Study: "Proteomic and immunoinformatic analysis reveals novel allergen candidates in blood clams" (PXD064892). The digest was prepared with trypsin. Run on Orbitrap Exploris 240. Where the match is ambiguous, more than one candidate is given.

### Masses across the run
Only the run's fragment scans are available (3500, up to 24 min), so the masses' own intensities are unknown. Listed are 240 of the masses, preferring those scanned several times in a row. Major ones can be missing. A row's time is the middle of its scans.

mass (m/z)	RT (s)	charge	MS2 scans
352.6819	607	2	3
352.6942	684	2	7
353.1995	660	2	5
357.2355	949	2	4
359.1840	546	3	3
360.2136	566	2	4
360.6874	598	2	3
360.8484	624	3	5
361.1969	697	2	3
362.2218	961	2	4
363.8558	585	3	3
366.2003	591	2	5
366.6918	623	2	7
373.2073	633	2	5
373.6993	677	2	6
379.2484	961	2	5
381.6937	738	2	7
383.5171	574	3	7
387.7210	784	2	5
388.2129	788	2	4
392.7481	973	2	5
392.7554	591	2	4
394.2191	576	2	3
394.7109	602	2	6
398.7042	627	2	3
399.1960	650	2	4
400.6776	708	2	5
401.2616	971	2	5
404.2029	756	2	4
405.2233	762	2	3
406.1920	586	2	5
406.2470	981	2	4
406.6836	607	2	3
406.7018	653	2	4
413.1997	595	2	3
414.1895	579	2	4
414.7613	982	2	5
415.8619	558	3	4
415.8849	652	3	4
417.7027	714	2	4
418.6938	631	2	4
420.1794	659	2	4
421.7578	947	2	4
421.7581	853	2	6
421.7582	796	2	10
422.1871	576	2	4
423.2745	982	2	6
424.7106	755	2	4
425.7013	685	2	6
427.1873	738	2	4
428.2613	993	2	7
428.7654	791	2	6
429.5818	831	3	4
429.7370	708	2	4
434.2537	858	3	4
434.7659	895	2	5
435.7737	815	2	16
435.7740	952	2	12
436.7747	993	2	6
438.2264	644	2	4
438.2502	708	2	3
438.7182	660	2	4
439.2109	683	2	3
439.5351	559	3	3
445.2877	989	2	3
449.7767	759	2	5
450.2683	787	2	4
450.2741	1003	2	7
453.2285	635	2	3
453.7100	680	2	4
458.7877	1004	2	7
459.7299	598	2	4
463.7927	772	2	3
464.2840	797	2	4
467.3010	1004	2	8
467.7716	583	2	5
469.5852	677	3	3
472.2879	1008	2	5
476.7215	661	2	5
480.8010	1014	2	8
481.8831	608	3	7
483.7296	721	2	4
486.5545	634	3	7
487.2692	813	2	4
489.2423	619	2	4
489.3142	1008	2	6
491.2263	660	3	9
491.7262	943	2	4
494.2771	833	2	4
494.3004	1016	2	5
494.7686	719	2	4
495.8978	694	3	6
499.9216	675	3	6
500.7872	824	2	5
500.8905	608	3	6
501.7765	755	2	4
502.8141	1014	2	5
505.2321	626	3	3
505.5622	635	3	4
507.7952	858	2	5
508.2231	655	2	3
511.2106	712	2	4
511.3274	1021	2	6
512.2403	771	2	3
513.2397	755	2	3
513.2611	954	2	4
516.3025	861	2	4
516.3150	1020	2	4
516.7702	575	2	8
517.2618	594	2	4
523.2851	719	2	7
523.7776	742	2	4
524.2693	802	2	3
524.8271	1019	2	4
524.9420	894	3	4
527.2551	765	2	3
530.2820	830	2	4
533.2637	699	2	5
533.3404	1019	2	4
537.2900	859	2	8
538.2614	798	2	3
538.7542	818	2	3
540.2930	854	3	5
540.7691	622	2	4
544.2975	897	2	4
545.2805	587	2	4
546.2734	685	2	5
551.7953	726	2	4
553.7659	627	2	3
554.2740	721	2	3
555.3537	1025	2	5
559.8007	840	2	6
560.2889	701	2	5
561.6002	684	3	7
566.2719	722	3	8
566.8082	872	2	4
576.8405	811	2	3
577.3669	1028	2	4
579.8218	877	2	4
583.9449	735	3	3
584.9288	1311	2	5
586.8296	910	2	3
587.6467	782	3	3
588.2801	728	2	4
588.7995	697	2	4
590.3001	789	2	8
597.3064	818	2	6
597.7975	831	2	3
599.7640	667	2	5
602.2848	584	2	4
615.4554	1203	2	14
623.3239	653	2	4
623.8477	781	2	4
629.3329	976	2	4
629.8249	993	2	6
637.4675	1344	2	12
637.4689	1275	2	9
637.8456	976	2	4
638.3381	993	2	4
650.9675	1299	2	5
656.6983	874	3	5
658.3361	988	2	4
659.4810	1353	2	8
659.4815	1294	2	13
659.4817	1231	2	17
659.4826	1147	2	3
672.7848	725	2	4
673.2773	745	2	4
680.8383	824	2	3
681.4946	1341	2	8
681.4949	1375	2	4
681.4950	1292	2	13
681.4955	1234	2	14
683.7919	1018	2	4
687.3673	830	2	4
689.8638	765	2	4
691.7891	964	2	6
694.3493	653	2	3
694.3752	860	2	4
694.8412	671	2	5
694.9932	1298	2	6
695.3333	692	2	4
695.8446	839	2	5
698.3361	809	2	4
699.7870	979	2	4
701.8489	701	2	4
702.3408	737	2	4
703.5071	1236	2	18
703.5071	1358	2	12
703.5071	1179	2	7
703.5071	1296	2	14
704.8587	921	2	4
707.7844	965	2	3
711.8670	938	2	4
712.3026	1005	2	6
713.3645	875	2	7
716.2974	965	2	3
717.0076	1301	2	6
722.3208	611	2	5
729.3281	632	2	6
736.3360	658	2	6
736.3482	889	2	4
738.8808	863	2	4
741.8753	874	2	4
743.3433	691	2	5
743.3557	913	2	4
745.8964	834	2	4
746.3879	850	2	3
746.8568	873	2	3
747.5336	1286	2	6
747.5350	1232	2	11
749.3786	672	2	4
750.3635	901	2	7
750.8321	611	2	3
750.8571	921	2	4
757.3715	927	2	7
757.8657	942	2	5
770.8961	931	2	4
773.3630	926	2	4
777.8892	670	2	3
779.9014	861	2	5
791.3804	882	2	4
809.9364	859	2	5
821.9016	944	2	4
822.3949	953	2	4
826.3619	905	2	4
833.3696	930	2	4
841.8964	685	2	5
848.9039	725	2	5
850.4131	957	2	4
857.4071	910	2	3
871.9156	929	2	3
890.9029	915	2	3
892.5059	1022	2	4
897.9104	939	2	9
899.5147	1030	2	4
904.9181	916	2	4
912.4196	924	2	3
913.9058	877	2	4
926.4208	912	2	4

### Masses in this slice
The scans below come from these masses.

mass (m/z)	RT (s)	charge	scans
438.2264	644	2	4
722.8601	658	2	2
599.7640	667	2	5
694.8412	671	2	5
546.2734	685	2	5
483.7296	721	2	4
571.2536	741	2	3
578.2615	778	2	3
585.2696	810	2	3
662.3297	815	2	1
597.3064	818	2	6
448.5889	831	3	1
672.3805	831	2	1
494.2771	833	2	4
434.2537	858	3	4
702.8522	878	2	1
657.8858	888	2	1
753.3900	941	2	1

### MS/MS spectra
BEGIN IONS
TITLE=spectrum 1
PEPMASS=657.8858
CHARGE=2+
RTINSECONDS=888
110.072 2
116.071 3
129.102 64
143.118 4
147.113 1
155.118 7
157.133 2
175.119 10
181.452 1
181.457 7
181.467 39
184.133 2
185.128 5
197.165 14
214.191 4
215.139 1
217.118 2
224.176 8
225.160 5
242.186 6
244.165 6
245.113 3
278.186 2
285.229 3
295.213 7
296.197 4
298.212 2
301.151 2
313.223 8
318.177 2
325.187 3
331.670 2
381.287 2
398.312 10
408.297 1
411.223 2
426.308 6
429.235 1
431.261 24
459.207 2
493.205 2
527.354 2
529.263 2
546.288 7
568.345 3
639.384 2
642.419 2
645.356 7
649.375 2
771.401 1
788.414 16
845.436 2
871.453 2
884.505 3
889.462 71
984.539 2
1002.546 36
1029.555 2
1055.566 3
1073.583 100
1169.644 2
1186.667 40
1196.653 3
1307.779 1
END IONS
Best candidate: KLAITE[+14.0157]VDLE[+14.0157]R, 90%
Marked peaks:
1073.583,y9
889.462,y7
1186.667,y10
1002.546,y8
431.261,y3
788.414,y6
398.312,a4
175.119,y1
313.223,b3
224.176,b2-H2O
645.356,y5
295.213,b3-H2O
546.288,y4
242.186,b2
426.308,b4
185.128,internal-LA
225.160,b2-NH3
296.197,b3-NH3
214.191,a2
884.505,b8
285.229,a3
245.113,internal-TE[+14.0157]
1055.566,y9-H2O
301.151,y2-NH3
157.133,internal-LA-CO
984.539,y8-H2O
649.375,p-NH3²⁺
459.207,internal-TE[+14.0157]VD
871.453,y7-H2O
529.263,y4-NH3
527.354,b5
1169.644,y10-NH3
298.212,internal-LAI
217.118,internal-TE[+14.0157]-CO
318.177,y2
215.139,internal-IT
408.297,b4-H2O
429.235,internal-AITE[+14.0157]

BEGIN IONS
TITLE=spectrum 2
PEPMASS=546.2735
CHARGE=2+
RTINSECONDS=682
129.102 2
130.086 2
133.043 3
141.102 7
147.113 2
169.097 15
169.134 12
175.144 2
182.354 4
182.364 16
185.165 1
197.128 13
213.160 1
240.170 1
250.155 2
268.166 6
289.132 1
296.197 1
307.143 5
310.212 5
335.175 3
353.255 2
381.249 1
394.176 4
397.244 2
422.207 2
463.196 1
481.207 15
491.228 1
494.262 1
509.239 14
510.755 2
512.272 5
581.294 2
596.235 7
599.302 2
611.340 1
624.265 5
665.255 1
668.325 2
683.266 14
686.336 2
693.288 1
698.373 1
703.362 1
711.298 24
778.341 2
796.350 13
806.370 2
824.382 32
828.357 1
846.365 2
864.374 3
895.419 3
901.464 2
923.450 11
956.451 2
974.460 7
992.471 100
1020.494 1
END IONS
Best candidate: unidentified

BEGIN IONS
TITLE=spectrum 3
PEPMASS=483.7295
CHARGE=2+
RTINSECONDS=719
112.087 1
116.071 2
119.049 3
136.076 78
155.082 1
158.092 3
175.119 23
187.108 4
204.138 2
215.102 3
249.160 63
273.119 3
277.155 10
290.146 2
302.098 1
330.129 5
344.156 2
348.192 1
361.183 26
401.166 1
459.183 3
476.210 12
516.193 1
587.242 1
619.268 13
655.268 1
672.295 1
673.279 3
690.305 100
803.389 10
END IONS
Best candidate: YIAE[+14.0157]DADR, 90%
Marked peaks:
690.305,y6
136.076,immonium Y
249.160,a2
361.183,y3
175.119,y1
619.268,y5
476.210,y4
277.155,b2
803.389,y7
330.129,internal-AE[+14.0157]D
187.108,internal-AE[+14.0157]-CO
673.279,y6-NH3
273.119,y2-NH3
215.102,internal-AE[+14.0157]
158.092,y1-NH3
459.183,y4-NH3
344.156,y3-NH3
290.146,y2
348.192,b3
672.295,y6-H2O
112.087,immonium R-NH3
401.166,internal-AE[+14.0157]DA
302.098,internal-DAD

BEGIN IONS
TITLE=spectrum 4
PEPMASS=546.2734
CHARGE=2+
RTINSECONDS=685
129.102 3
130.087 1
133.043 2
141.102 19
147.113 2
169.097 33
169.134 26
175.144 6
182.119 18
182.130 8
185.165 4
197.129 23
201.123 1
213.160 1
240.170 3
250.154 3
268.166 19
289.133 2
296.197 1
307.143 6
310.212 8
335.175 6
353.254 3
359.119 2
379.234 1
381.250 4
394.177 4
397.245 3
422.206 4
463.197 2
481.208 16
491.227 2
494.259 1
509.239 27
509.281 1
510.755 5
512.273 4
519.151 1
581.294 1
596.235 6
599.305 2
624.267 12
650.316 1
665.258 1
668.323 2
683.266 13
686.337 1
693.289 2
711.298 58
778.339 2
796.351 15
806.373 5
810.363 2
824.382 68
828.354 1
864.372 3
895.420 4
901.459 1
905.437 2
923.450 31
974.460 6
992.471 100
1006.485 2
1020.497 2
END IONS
Best candidate: unidentified

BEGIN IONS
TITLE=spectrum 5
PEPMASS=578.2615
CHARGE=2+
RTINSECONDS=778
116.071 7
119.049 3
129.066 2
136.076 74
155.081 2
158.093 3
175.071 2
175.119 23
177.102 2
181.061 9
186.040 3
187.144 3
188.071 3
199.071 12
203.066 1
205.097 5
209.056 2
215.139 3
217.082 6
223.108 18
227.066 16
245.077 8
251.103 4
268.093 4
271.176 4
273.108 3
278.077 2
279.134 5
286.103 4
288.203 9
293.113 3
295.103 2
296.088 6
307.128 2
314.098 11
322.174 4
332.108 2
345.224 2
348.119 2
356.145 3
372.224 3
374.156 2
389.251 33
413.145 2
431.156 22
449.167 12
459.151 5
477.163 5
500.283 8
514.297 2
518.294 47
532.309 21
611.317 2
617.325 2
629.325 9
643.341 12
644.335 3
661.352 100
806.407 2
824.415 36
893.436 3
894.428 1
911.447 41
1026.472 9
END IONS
Best candidate: EDSYE[+14.0157]ETIR, 55% or EDSYEE[+14.0157]TIR, 35%
Marked peaks (top candidate):
661.352,y5
136.076,immonium Y
518.294,y4
911.447,y7
824.415,y6
389.251,y3
175.119,y1
223.108,internal-SY-CO
227.066,b2-H2O
643.341,y5-H2O
314.098,b3-H2O
1026.472,y8
288.203,y2
245.077,b2
500.283,y4-H2O
217.082,a2
279.134,internal-YE[+14.0157]-CO
477.163,b4-H2O
251.103,internal-SY
271.176,y2-NH3
322.174,y5-H2O²⁺
356.145,internal-E[+14.0157]ET-H2O
158.093,y1-NH3
273.108,internal-E[+14.0157]E
893.436,y7-H2O
187.144,internal-TI-CO
372.224,y3-NH3
215.139,internal-TI
307.128,internal-YE[+14.0157]
374.156,internal-E[+14.0157]ET
332.108,b3
806.407,y6-H2O
175.071,internal-DS-CO
203.066,internal-DS
894.428,y7-NH3

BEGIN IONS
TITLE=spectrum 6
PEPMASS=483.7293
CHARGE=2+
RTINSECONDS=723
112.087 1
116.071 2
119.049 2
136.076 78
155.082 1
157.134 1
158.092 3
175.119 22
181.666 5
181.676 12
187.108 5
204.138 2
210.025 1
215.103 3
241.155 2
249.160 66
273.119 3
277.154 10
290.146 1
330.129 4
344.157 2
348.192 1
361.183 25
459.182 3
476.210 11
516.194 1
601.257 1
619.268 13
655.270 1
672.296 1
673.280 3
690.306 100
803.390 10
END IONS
The same precursor as scan 3 and at about the same time. Recurring here: scan 3's b3, y1, y2, y3, y4, y5, y6 and y7.
Best candidate: YIAE[+14.0157]DADR, 90%
Marked peaks:
690.306,y6
136.076,immonium Y
249.160,a2
361.183,y3
175.119,y1
619.268,y5
476.210,y4
803.390,y7
277.154,b2
187.108,internal-AE[+14.0157]-CO
330.129,internal-AE[+14.0157]D
215.103,internal-AE[+14.0157]
459.182,y4-NH3
273.119,y2-NH3
158.092,y1-NH3
673.280,y6-NH3
344.157,y3-NH3
112.087,immonium R-NH3
290.146,y2
601.257,y5-H2O
348.192,b3
672.296,y6-H2O

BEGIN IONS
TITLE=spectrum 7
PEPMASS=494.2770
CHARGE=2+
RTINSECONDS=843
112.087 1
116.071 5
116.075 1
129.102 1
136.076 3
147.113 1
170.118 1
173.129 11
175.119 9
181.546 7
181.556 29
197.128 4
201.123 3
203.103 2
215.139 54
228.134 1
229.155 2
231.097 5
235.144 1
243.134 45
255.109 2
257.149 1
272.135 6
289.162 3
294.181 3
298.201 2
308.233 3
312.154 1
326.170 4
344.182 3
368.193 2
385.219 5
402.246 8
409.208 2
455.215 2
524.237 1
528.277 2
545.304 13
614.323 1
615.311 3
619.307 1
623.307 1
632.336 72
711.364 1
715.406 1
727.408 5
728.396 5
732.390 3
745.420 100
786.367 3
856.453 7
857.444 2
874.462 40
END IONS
Best candidate: IEISE[+14.0157]LNR, 90%
Marked peaks:
745.420,y6
632.336,y5
215.139,a2
243.134,b2
874.462,y7
545.304,y4
173.129,internal-IS-CO
175.119,y1
402.246,y3
856.453,y7-H2O
272.135,y2-NH3
728.396,y6-NH3
385.219,y3-NH3
727.408,y6-H2O
231.097,internal-SE[+14.0157]
326.170,internal-ISE[+14.0157]-H2O
344.182,internal-ISE[+14.0157]
201.123,internal-IS
615.311,y5-NH3
289.162,y2
229.155,internal-E[+14.0157]L-CO
203.103,internal-SE[+14.0157]-CO
528.277,y4-NH3
614.323,y5-H2O
257.149,internal-E[+14.0157]L
228.134,internal-LN
112.087,immonium R-NH3

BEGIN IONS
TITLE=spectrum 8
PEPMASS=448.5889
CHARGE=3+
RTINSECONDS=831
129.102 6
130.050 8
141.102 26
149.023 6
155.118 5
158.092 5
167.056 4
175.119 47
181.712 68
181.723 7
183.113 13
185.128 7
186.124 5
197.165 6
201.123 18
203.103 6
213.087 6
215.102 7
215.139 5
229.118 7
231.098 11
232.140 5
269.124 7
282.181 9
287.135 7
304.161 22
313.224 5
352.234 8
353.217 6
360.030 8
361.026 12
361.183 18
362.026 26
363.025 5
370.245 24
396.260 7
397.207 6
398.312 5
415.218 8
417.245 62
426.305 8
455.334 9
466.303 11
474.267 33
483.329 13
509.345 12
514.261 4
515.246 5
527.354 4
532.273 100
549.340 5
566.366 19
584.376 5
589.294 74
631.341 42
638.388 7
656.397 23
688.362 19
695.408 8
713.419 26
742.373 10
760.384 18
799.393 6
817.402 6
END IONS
Best candidate: [+57.0215]-KLAITEVDLER, 70% or K[+57.0215]LAITEVDLER, 5%
Marked peaks (top candidate):
532.273,y4
417.245,y3
175.119,y1
631.341,y5
141.102,b2-H2O²⁺
713.419,b6
370.245,b3
304.161,y2
566.366,b5-H2O
201.123,internal-EV-CO
760.384,y6
483.329,b4
231.098,internal-TE
466.303,b4-NH3
742.373,y6-H2O
455.334,a4
282.181,b2-NH3
695.408,b6-H2O
352.234,b3-H2O
415.218,internal-AITE
215.102,internal-VD
185.128,internal-LA
287.135,y2-NH3
229.118,internal-EV
203.103,internal-TE-CO
353.217,b3-NH3
213.087,internal-TE-H2O
186.124,b1
584.376,b5
515.246,y4-NH3
158.092,y1-NH3
215.139,internal-IT
514.261,y4-H2O

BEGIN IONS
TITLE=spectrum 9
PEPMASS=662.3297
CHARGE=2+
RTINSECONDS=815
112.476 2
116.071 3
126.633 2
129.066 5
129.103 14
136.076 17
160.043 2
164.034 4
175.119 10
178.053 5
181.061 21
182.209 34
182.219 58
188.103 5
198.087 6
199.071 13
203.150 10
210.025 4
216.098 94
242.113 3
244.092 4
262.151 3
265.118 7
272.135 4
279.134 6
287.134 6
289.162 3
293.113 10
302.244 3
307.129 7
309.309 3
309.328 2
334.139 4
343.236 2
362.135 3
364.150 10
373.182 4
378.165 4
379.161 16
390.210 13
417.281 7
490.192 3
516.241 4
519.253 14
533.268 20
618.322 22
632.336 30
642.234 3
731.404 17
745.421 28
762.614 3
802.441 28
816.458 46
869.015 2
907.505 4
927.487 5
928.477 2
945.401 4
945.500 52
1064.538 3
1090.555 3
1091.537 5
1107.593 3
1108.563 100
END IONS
Best candidate: SQYEALVE[+14.0157]TNR, 90%
Marked peaks:
1108.563,y9
216.098,b2
945.500,y8
816.458,y7
632.336,y5
745.421,y6
533.268,y4
136.076,immonium Y
379.161,b3
199.071,b2-NH3
390.210,y3
175.119,y1
364.150,internal-YEA
293.113,internal-YE
265.118,internal-YE-CO
198.087,b2-H2O
188.103,a2
927.487,y8-H2O
1091.537,y9-NH3
272.135,y2-NH3
373.182,y3-NH3
516.241,y4-NH3
289.162,y2
362.135,b3-NH3
490.192,b4-H2O
1090.555,y9-H2O
928.477,y8-NH3

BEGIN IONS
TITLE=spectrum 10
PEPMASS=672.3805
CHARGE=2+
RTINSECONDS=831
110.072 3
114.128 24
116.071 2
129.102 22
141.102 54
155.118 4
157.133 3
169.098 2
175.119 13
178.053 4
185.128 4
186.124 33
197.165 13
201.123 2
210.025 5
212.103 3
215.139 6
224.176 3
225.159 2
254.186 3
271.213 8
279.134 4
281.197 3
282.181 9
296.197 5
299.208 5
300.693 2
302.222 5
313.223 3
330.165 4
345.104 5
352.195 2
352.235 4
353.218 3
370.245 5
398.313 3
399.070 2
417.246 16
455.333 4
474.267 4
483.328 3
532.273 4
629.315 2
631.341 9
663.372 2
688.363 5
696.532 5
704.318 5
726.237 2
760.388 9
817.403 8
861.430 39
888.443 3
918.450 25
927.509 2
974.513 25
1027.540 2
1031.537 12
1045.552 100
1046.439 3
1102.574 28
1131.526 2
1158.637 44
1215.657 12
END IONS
Best candidate: [+57.0215]-KLAITEVDLER, 50% or K[+57.0215]LAITEVDLER, 40%
Marked peaks (top candidate):
1045.552,y9
1158.637,y10
861.430,y7
186.124,b1
974.513,y8
417.246,y3
175.119,y1
282.181,b2-NH3
631.341,y5
760.388,y6
271.213,a2
215.139,internal-IT
299.208,b2
370.245,b3
455.333,a4
330.165,internal-TEV
352.235,b3-H2O
185.128,internal-LA
532.273,y4
281.197,b2-H2O
483.328,b4
157.133,internal-LA-CO
353.218,b3-NH3
663.372,p-H2O²⁺
927.509,b8
1027.540,y9-H2O

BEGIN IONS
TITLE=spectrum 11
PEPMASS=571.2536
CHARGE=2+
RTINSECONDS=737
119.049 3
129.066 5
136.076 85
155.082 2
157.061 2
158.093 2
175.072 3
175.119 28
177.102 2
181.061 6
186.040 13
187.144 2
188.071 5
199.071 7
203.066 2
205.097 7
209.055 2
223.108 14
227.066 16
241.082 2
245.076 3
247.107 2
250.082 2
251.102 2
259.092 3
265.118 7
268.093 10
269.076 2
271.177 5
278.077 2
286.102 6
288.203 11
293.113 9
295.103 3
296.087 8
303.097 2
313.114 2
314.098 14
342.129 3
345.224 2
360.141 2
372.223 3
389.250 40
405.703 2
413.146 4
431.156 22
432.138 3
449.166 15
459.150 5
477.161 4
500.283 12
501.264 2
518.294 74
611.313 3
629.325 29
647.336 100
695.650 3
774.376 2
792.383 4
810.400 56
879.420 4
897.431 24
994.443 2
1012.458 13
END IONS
Best candidate: EDSYEETIR, 99%
Marked peaks:
647.336,y5
136.076,immonium Y
518.294,y4
810.400,y6
389.250,y3
629.325,y5-H2O
175.119,y1
897.431,y7
227.066,b2-H2O
223.108,internal-SY-CO
314.098,b3-H2O
1012.458,y8
500.283,y4-H2O
288.203,y2
293.113,internal-YE
265.118,internal-YE-CO
271.177,y2-NH3
477.161,b4-H2O
792.383,y6-H2O
879.420,y7-H2O
245.076,b2
175.072,internal-DS-CO
342.129,internal-EET-H2O
259.092,internal-EE
372.223,y3-NH3
251.102,internal-SY
241.082,internal-EE-H2O
158.093,y1-NH3
203.066,internal-DS
501.264,y4-NH3
405.703,y6²⁺
994.443,y8-H2O
360.141,internal-EET

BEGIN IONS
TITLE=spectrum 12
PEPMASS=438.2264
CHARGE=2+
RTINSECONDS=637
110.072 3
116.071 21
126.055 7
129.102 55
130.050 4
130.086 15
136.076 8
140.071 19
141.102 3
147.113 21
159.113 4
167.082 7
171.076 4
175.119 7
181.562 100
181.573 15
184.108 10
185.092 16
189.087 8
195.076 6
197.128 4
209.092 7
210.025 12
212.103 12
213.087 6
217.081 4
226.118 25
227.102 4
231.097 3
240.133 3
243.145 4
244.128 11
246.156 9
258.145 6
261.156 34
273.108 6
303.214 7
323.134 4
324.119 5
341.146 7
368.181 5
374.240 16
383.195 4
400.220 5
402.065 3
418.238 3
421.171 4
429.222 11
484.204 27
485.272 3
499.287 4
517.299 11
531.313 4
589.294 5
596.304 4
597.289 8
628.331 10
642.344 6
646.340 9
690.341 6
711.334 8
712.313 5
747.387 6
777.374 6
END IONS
Best candidate: QTEE[+14.0157]LNK, 90%
Marked peaks:
129.102,y1-H2O
261.156,y2
484.204,b4-H2O
147.113,y1
374.240,y3
130.086,y1-NH3
212.103,b2-H2O
517.299,y4
429.222,p-H2O²⁺
244.128,y2-NH3
628.331,y5-H2O
646.340,y5
711.334,b6-H2O
597.289,b5-H2O
341.146,b3-H2O
747.387,y6
213.087,b2-NH3
712.313,b6-NH3
243.145,y2-H2O
499.287,y4-H2O

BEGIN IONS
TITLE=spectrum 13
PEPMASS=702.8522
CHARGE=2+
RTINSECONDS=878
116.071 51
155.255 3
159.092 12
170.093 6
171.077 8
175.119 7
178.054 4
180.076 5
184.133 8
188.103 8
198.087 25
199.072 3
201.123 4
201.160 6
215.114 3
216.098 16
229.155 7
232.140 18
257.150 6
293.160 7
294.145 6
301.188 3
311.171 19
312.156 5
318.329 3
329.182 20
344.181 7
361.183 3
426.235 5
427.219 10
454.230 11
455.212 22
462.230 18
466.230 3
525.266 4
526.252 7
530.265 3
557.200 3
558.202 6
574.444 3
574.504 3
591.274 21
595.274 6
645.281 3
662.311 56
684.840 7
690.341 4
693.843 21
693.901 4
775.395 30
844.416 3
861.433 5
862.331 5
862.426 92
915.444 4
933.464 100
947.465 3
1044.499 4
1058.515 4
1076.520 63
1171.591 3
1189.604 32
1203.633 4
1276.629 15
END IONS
Best candidate: QSLE[+14.0157]ASLAETEGR, 90%
Marked peaks:
933.464,y9
862.426,y8
1076.520,y10
662.311,y6
1189.604,y11
775.395,y7
198.087,b2-H2O
455.212,b4-NH3
693.843,p-H2O²⁺
591.274,y5
329.182,b3
311.171,b3-H2O
232.140,y2
462.230,y4
216.098,b2
1276.629,y12
454.230,b4-H2O
188.103,a2
229.155,internal-LE[+14.0157]-CO
344.181,internal-SLE[+14.0157]
175.119,y1
526.252,b5-NH3
257.150,internal-LE[+14.0157]
312.156,b3-NH3
525.266,b5-H2O
1058.515,y10-H2O
201.123,internal-SL
301.188,a3
645.281,y6-NH3
199.072,b2-NH3
844.416,y8-H2O
361.183,y3
215.114,y2-NH3
1171.591,y11-H2O

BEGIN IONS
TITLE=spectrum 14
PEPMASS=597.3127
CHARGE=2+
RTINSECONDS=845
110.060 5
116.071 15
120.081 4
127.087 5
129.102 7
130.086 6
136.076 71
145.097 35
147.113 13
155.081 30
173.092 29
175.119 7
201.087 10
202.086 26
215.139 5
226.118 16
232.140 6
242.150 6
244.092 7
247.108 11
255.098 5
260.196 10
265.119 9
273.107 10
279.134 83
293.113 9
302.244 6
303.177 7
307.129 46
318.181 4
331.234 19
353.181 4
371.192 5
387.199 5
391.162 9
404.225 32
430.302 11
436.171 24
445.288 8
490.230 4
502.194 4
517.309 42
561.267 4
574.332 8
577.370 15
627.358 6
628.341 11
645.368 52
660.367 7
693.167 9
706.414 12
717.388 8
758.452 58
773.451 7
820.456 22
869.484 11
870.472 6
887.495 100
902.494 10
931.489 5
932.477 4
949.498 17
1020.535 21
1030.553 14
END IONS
Best candidate: YE[+14.0157]ELQITAGR, 90%
Marked peaks:
887.495,y8
279.134,a2
136.076,immonium Y
758.452,y7
645.368,y6
307.129,b2
517.309,y5
145.097,internal-TA-CO
404.225,y4
155.081,internal-TA-H2O
173.092,internal-TA
436.171,b3
1030.553,y9
869.484,y8-H2O
628.341,y6-NH3
273.107,internal-E[+14.0157]E
175.119,y1
303.177,y3
232.140,y2
242.150,internal-LQ
870.472,y8-NH3
627.358,y6-H2O
215.139,internal-IT
255.098,internal-E[+14.0157]E-H2O
387.199,y4-NH3
371.192,internal-ELQ
353.181,internal-ELQ-H2O

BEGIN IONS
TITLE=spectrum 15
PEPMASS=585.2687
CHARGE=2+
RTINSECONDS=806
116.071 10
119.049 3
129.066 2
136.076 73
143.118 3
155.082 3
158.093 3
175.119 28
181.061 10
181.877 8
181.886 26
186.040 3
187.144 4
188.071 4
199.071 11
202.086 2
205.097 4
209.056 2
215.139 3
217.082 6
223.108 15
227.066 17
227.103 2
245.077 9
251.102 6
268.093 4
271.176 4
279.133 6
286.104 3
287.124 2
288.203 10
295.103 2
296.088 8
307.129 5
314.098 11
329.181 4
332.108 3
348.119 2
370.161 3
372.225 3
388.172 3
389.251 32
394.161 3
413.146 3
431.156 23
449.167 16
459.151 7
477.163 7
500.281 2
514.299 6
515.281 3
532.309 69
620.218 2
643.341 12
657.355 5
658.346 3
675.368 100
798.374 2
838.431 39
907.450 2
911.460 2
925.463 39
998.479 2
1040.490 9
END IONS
Relative to scan 11, the neutral mass is about 28.03 Da heavier. Recurring here: that scan's b2, y1, y2 and y3. Shifted by that mass: that scan's y5 to 675.368, y6 to 838.431, y7 to 925.463, y8 to 1040.490.
Best candidate: EDSYE[+14.0157]E[+14.0157]TIR, 90%
Marked peaks:
675.368,y5
136.076,immonium Y
532.309,y4
838.431,y6
925.463,y7
389.251,y3
175.119,y1
227.066,b2-H2O
223.108,internal-SY-CO
314.098,b3-H2O
288.203,y2
1040.490,y8
245.077,b2
477.163,b4-H2O
279.133,internal-YE[+14.0157]-CO
217.082,a2
514.299,y4-H2O
251.102,internal-SY
657.355,y5-H2O
307.129,internal-YE[+14.0157]
271.176,y2-NH3
329.181,y5-H2O²⁺
187.144,internal-TI-CO
370.161,internal-E[+14.0157]E[+14.0157]T-H2O
515.281,y4-NH3
332.108,b3
215.139,internal-TI
158.093,y1-NH3
658.346,y5-NH3
388.172,internal-E[+14.0157]E[+14.0157]T
394.161,internal-SYE[+14.0157]
372.225,y3-NH3
907.450,y7-H2O
620.218,b5-H2O
287.124,internal-E[+14.0157]E[+14.0157]

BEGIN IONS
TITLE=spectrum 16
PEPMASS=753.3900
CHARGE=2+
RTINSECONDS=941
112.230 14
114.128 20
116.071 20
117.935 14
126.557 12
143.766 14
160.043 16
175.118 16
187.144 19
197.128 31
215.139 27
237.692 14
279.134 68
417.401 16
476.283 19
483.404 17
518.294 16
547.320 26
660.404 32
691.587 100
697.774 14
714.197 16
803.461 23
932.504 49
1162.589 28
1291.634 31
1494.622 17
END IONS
Best candidate: unidentified

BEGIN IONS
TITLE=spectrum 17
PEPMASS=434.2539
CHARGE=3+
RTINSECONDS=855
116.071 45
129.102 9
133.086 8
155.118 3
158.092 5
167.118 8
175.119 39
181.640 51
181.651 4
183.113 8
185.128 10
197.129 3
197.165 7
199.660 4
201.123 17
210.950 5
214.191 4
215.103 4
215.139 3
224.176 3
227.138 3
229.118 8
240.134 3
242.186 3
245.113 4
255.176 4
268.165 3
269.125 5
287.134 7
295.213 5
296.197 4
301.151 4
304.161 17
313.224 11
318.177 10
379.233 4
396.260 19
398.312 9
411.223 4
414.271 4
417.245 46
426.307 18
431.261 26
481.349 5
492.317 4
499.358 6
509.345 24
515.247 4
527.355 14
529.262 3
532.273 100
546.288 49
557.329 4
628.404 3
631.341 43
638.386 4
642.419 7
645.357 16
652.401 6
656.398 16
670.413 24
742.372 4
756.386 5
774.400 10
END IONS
Best candidate: not identified

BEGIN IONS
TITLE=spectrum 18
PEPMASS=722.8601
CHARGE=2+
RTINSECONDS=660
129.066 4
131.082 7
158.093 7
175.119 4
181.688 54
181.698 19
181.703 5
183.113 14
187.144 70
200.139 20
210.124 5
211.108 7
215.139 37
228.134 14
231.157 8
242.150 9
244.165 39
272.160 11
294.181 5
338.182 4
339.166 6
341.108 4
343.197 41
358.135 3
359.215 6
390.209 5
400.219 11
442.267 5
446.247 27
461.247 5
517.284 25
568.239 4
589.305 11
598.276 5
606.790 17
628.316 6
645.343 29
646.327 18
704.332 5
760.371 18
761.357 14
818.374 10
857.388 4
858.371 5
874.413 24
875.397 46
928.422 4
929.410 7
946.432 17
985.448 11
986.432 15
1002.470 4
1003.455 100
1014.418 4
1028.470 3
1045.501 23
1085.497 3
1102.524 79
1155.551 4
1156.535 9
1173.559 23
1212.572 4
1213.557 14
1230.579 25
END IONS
Best candidate: TLQVQND[+57.0215]QASQR, 60%
Marked peaks:
1003.455,y8
1102.524,y9
187.144,a2
875.397,y7
343.197,b3
215.139,b2
1230.579,y10
200.139,internal-QV-CO
606.790,y10-H2O²⁺
986.432,y8-NH3
761.357,y6
228.134,internal-QV
1213.557,y10-NH3
589.305,y5
985.448,y8-H2O
242.150,internal-LQ
158.093,y1-NH3
461.247,y4
390.209,y3
442.267,b4
858.371,y7-NH3
175.119,y1
857.388,y7-H2O
1212.572,y10-H2O
1085.497,y9-NH3

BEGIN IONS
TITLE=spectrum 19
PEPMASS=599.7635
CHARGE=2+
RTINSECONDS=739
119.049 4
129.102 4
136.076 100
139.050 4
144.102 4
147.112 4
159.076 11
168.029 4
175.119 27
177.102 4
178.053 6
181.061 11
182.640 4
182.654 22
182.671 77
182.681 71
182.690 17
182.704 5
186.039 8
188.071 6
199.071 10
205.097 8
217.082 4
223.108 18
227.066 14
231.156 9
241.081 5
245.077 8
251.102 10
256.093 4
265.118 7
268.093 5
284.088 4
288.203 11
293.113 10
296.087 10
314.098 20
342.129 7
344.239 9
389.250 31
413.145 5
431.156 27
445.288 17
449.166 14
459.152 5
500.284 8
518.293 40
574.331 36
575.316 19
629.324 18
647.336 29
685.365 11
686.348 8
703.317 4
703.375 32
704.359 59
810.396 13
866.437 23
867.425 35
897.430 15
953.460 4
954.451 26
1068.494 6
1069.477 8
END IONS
Relative to scan 11, this peptide measures about 57.02 Da heavier. The peaks in common include that scan's b2, y1, y2, y3 and y4. Shifted by that mass: that scan's y5 to 704.359, y6 to 867.425, y7 to 954.451, y8 to 1069.477.
Best candidate: EDSYE[+57.0215]ETIR, 70%
Marked peaks:
136.076,immonium Y
704.359,y5
518.293,y4
867.425,y6
389.250,y3
175.119,y1
954.451,y7
314.098,b3-H2O
227.066,b2-H2O
288.203,y2
500.284,y4-H2O
686.348,y5-H2O
245.077,b2
1069.477,y8
217.082,a2

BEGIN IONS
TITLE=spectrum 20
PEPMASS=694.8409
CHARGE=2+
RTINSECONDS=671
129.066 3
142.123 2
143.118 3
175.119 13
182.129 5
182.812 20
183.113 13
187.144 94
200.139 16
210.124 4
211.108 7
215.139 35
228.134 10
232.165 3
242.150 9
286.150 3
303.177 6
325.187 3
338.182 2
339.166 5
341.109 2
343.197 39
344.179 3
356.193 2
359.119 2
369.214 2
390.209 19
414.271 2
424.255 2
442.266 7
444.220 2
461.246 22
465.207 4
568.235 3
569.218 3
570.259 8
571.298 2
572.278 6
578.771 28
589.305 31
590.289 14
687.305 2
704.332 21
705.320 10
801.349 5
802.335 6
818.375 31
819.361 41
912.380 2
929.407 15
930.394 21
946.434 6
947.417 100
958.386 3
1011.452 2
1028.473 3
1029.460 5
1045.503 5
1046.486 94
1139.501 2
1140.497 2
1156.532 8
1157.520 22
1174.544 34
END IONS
Best candidate: TLQVQN[+0.9840]DQASQR, 90% or TLQVQNDQ[+0.9840]ASQR, 5%
Marked peaks (top candidate):
947.417,y8
187.144,a2
1046.486,y9
819.361,y7
343.197,b3
215.139,b2
1174.544,y10
589.305,y5
578.771,y10-H2O²⁺
461.246,y4
1157.520,y10-NH3
704.332,y6
930.394,y8-NH3
390.209,y3
200.139,internal-QV-CO
929.407,y8-H2O
175.119,y1
228.134,internal-QV
242.150,internal-LQ
1156.532,y10-H2O
442.266,b4
572.278,y5-NH3
303.177,y2
802.335,y7-NH3
801.349,y7-H2O
1029.460,y9-NH3
465.207,y8-H2O²⁺
325.187,b3-H2O
1028.473,y9-H2O
286.150,y2-NH3
414.271,a4
687.305,y6-NH3
571.298,y5-H2O
359.119,internal-QN[+0.9840]D
424.255,b4-H2O
444.220,y4-NH3
356.193,internal-QVQ

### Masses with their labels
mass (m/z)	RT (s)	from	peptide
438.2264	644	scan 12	QTEE[+14.0157]LNK
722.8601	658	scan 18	TLQVQND[+57.0215]QASQR (uncertain)
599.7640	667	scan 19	EDSYE[+57.0215]ETIR (uncertain)
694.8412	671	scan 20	TLQVQN[+0.9840]DQASQR (site uncertain)
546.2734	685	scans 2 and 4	unknown
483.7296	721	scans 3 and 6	YIAE[+14.0157]DADR
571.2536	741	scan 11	EDSYEETIR
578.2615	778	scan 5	EDSYE[+14.0157]ETIR (site uncertain)
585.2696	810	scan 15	EDSYE[+14.0157]E[+14.0157]TIR
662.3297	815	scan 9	SQYEALVE[+14.0157]TNR
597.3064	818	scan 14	YE[+14.0157]ELQITAGR
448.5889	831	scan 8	[+57.0215]-KLAITEVDLER (uncertain)
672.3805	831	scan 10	[+57.0215]-KLAITEVDLER (site uncertain)
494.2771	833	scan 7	IEISE[+14.0157]LNR
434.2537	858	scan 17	unknown
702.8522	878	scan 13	QSLE[+14.0157]ASLAETEGR
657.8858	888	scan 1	KLAITE[+14.0157]VDLE[+14.0157]R
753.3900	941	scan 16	unknown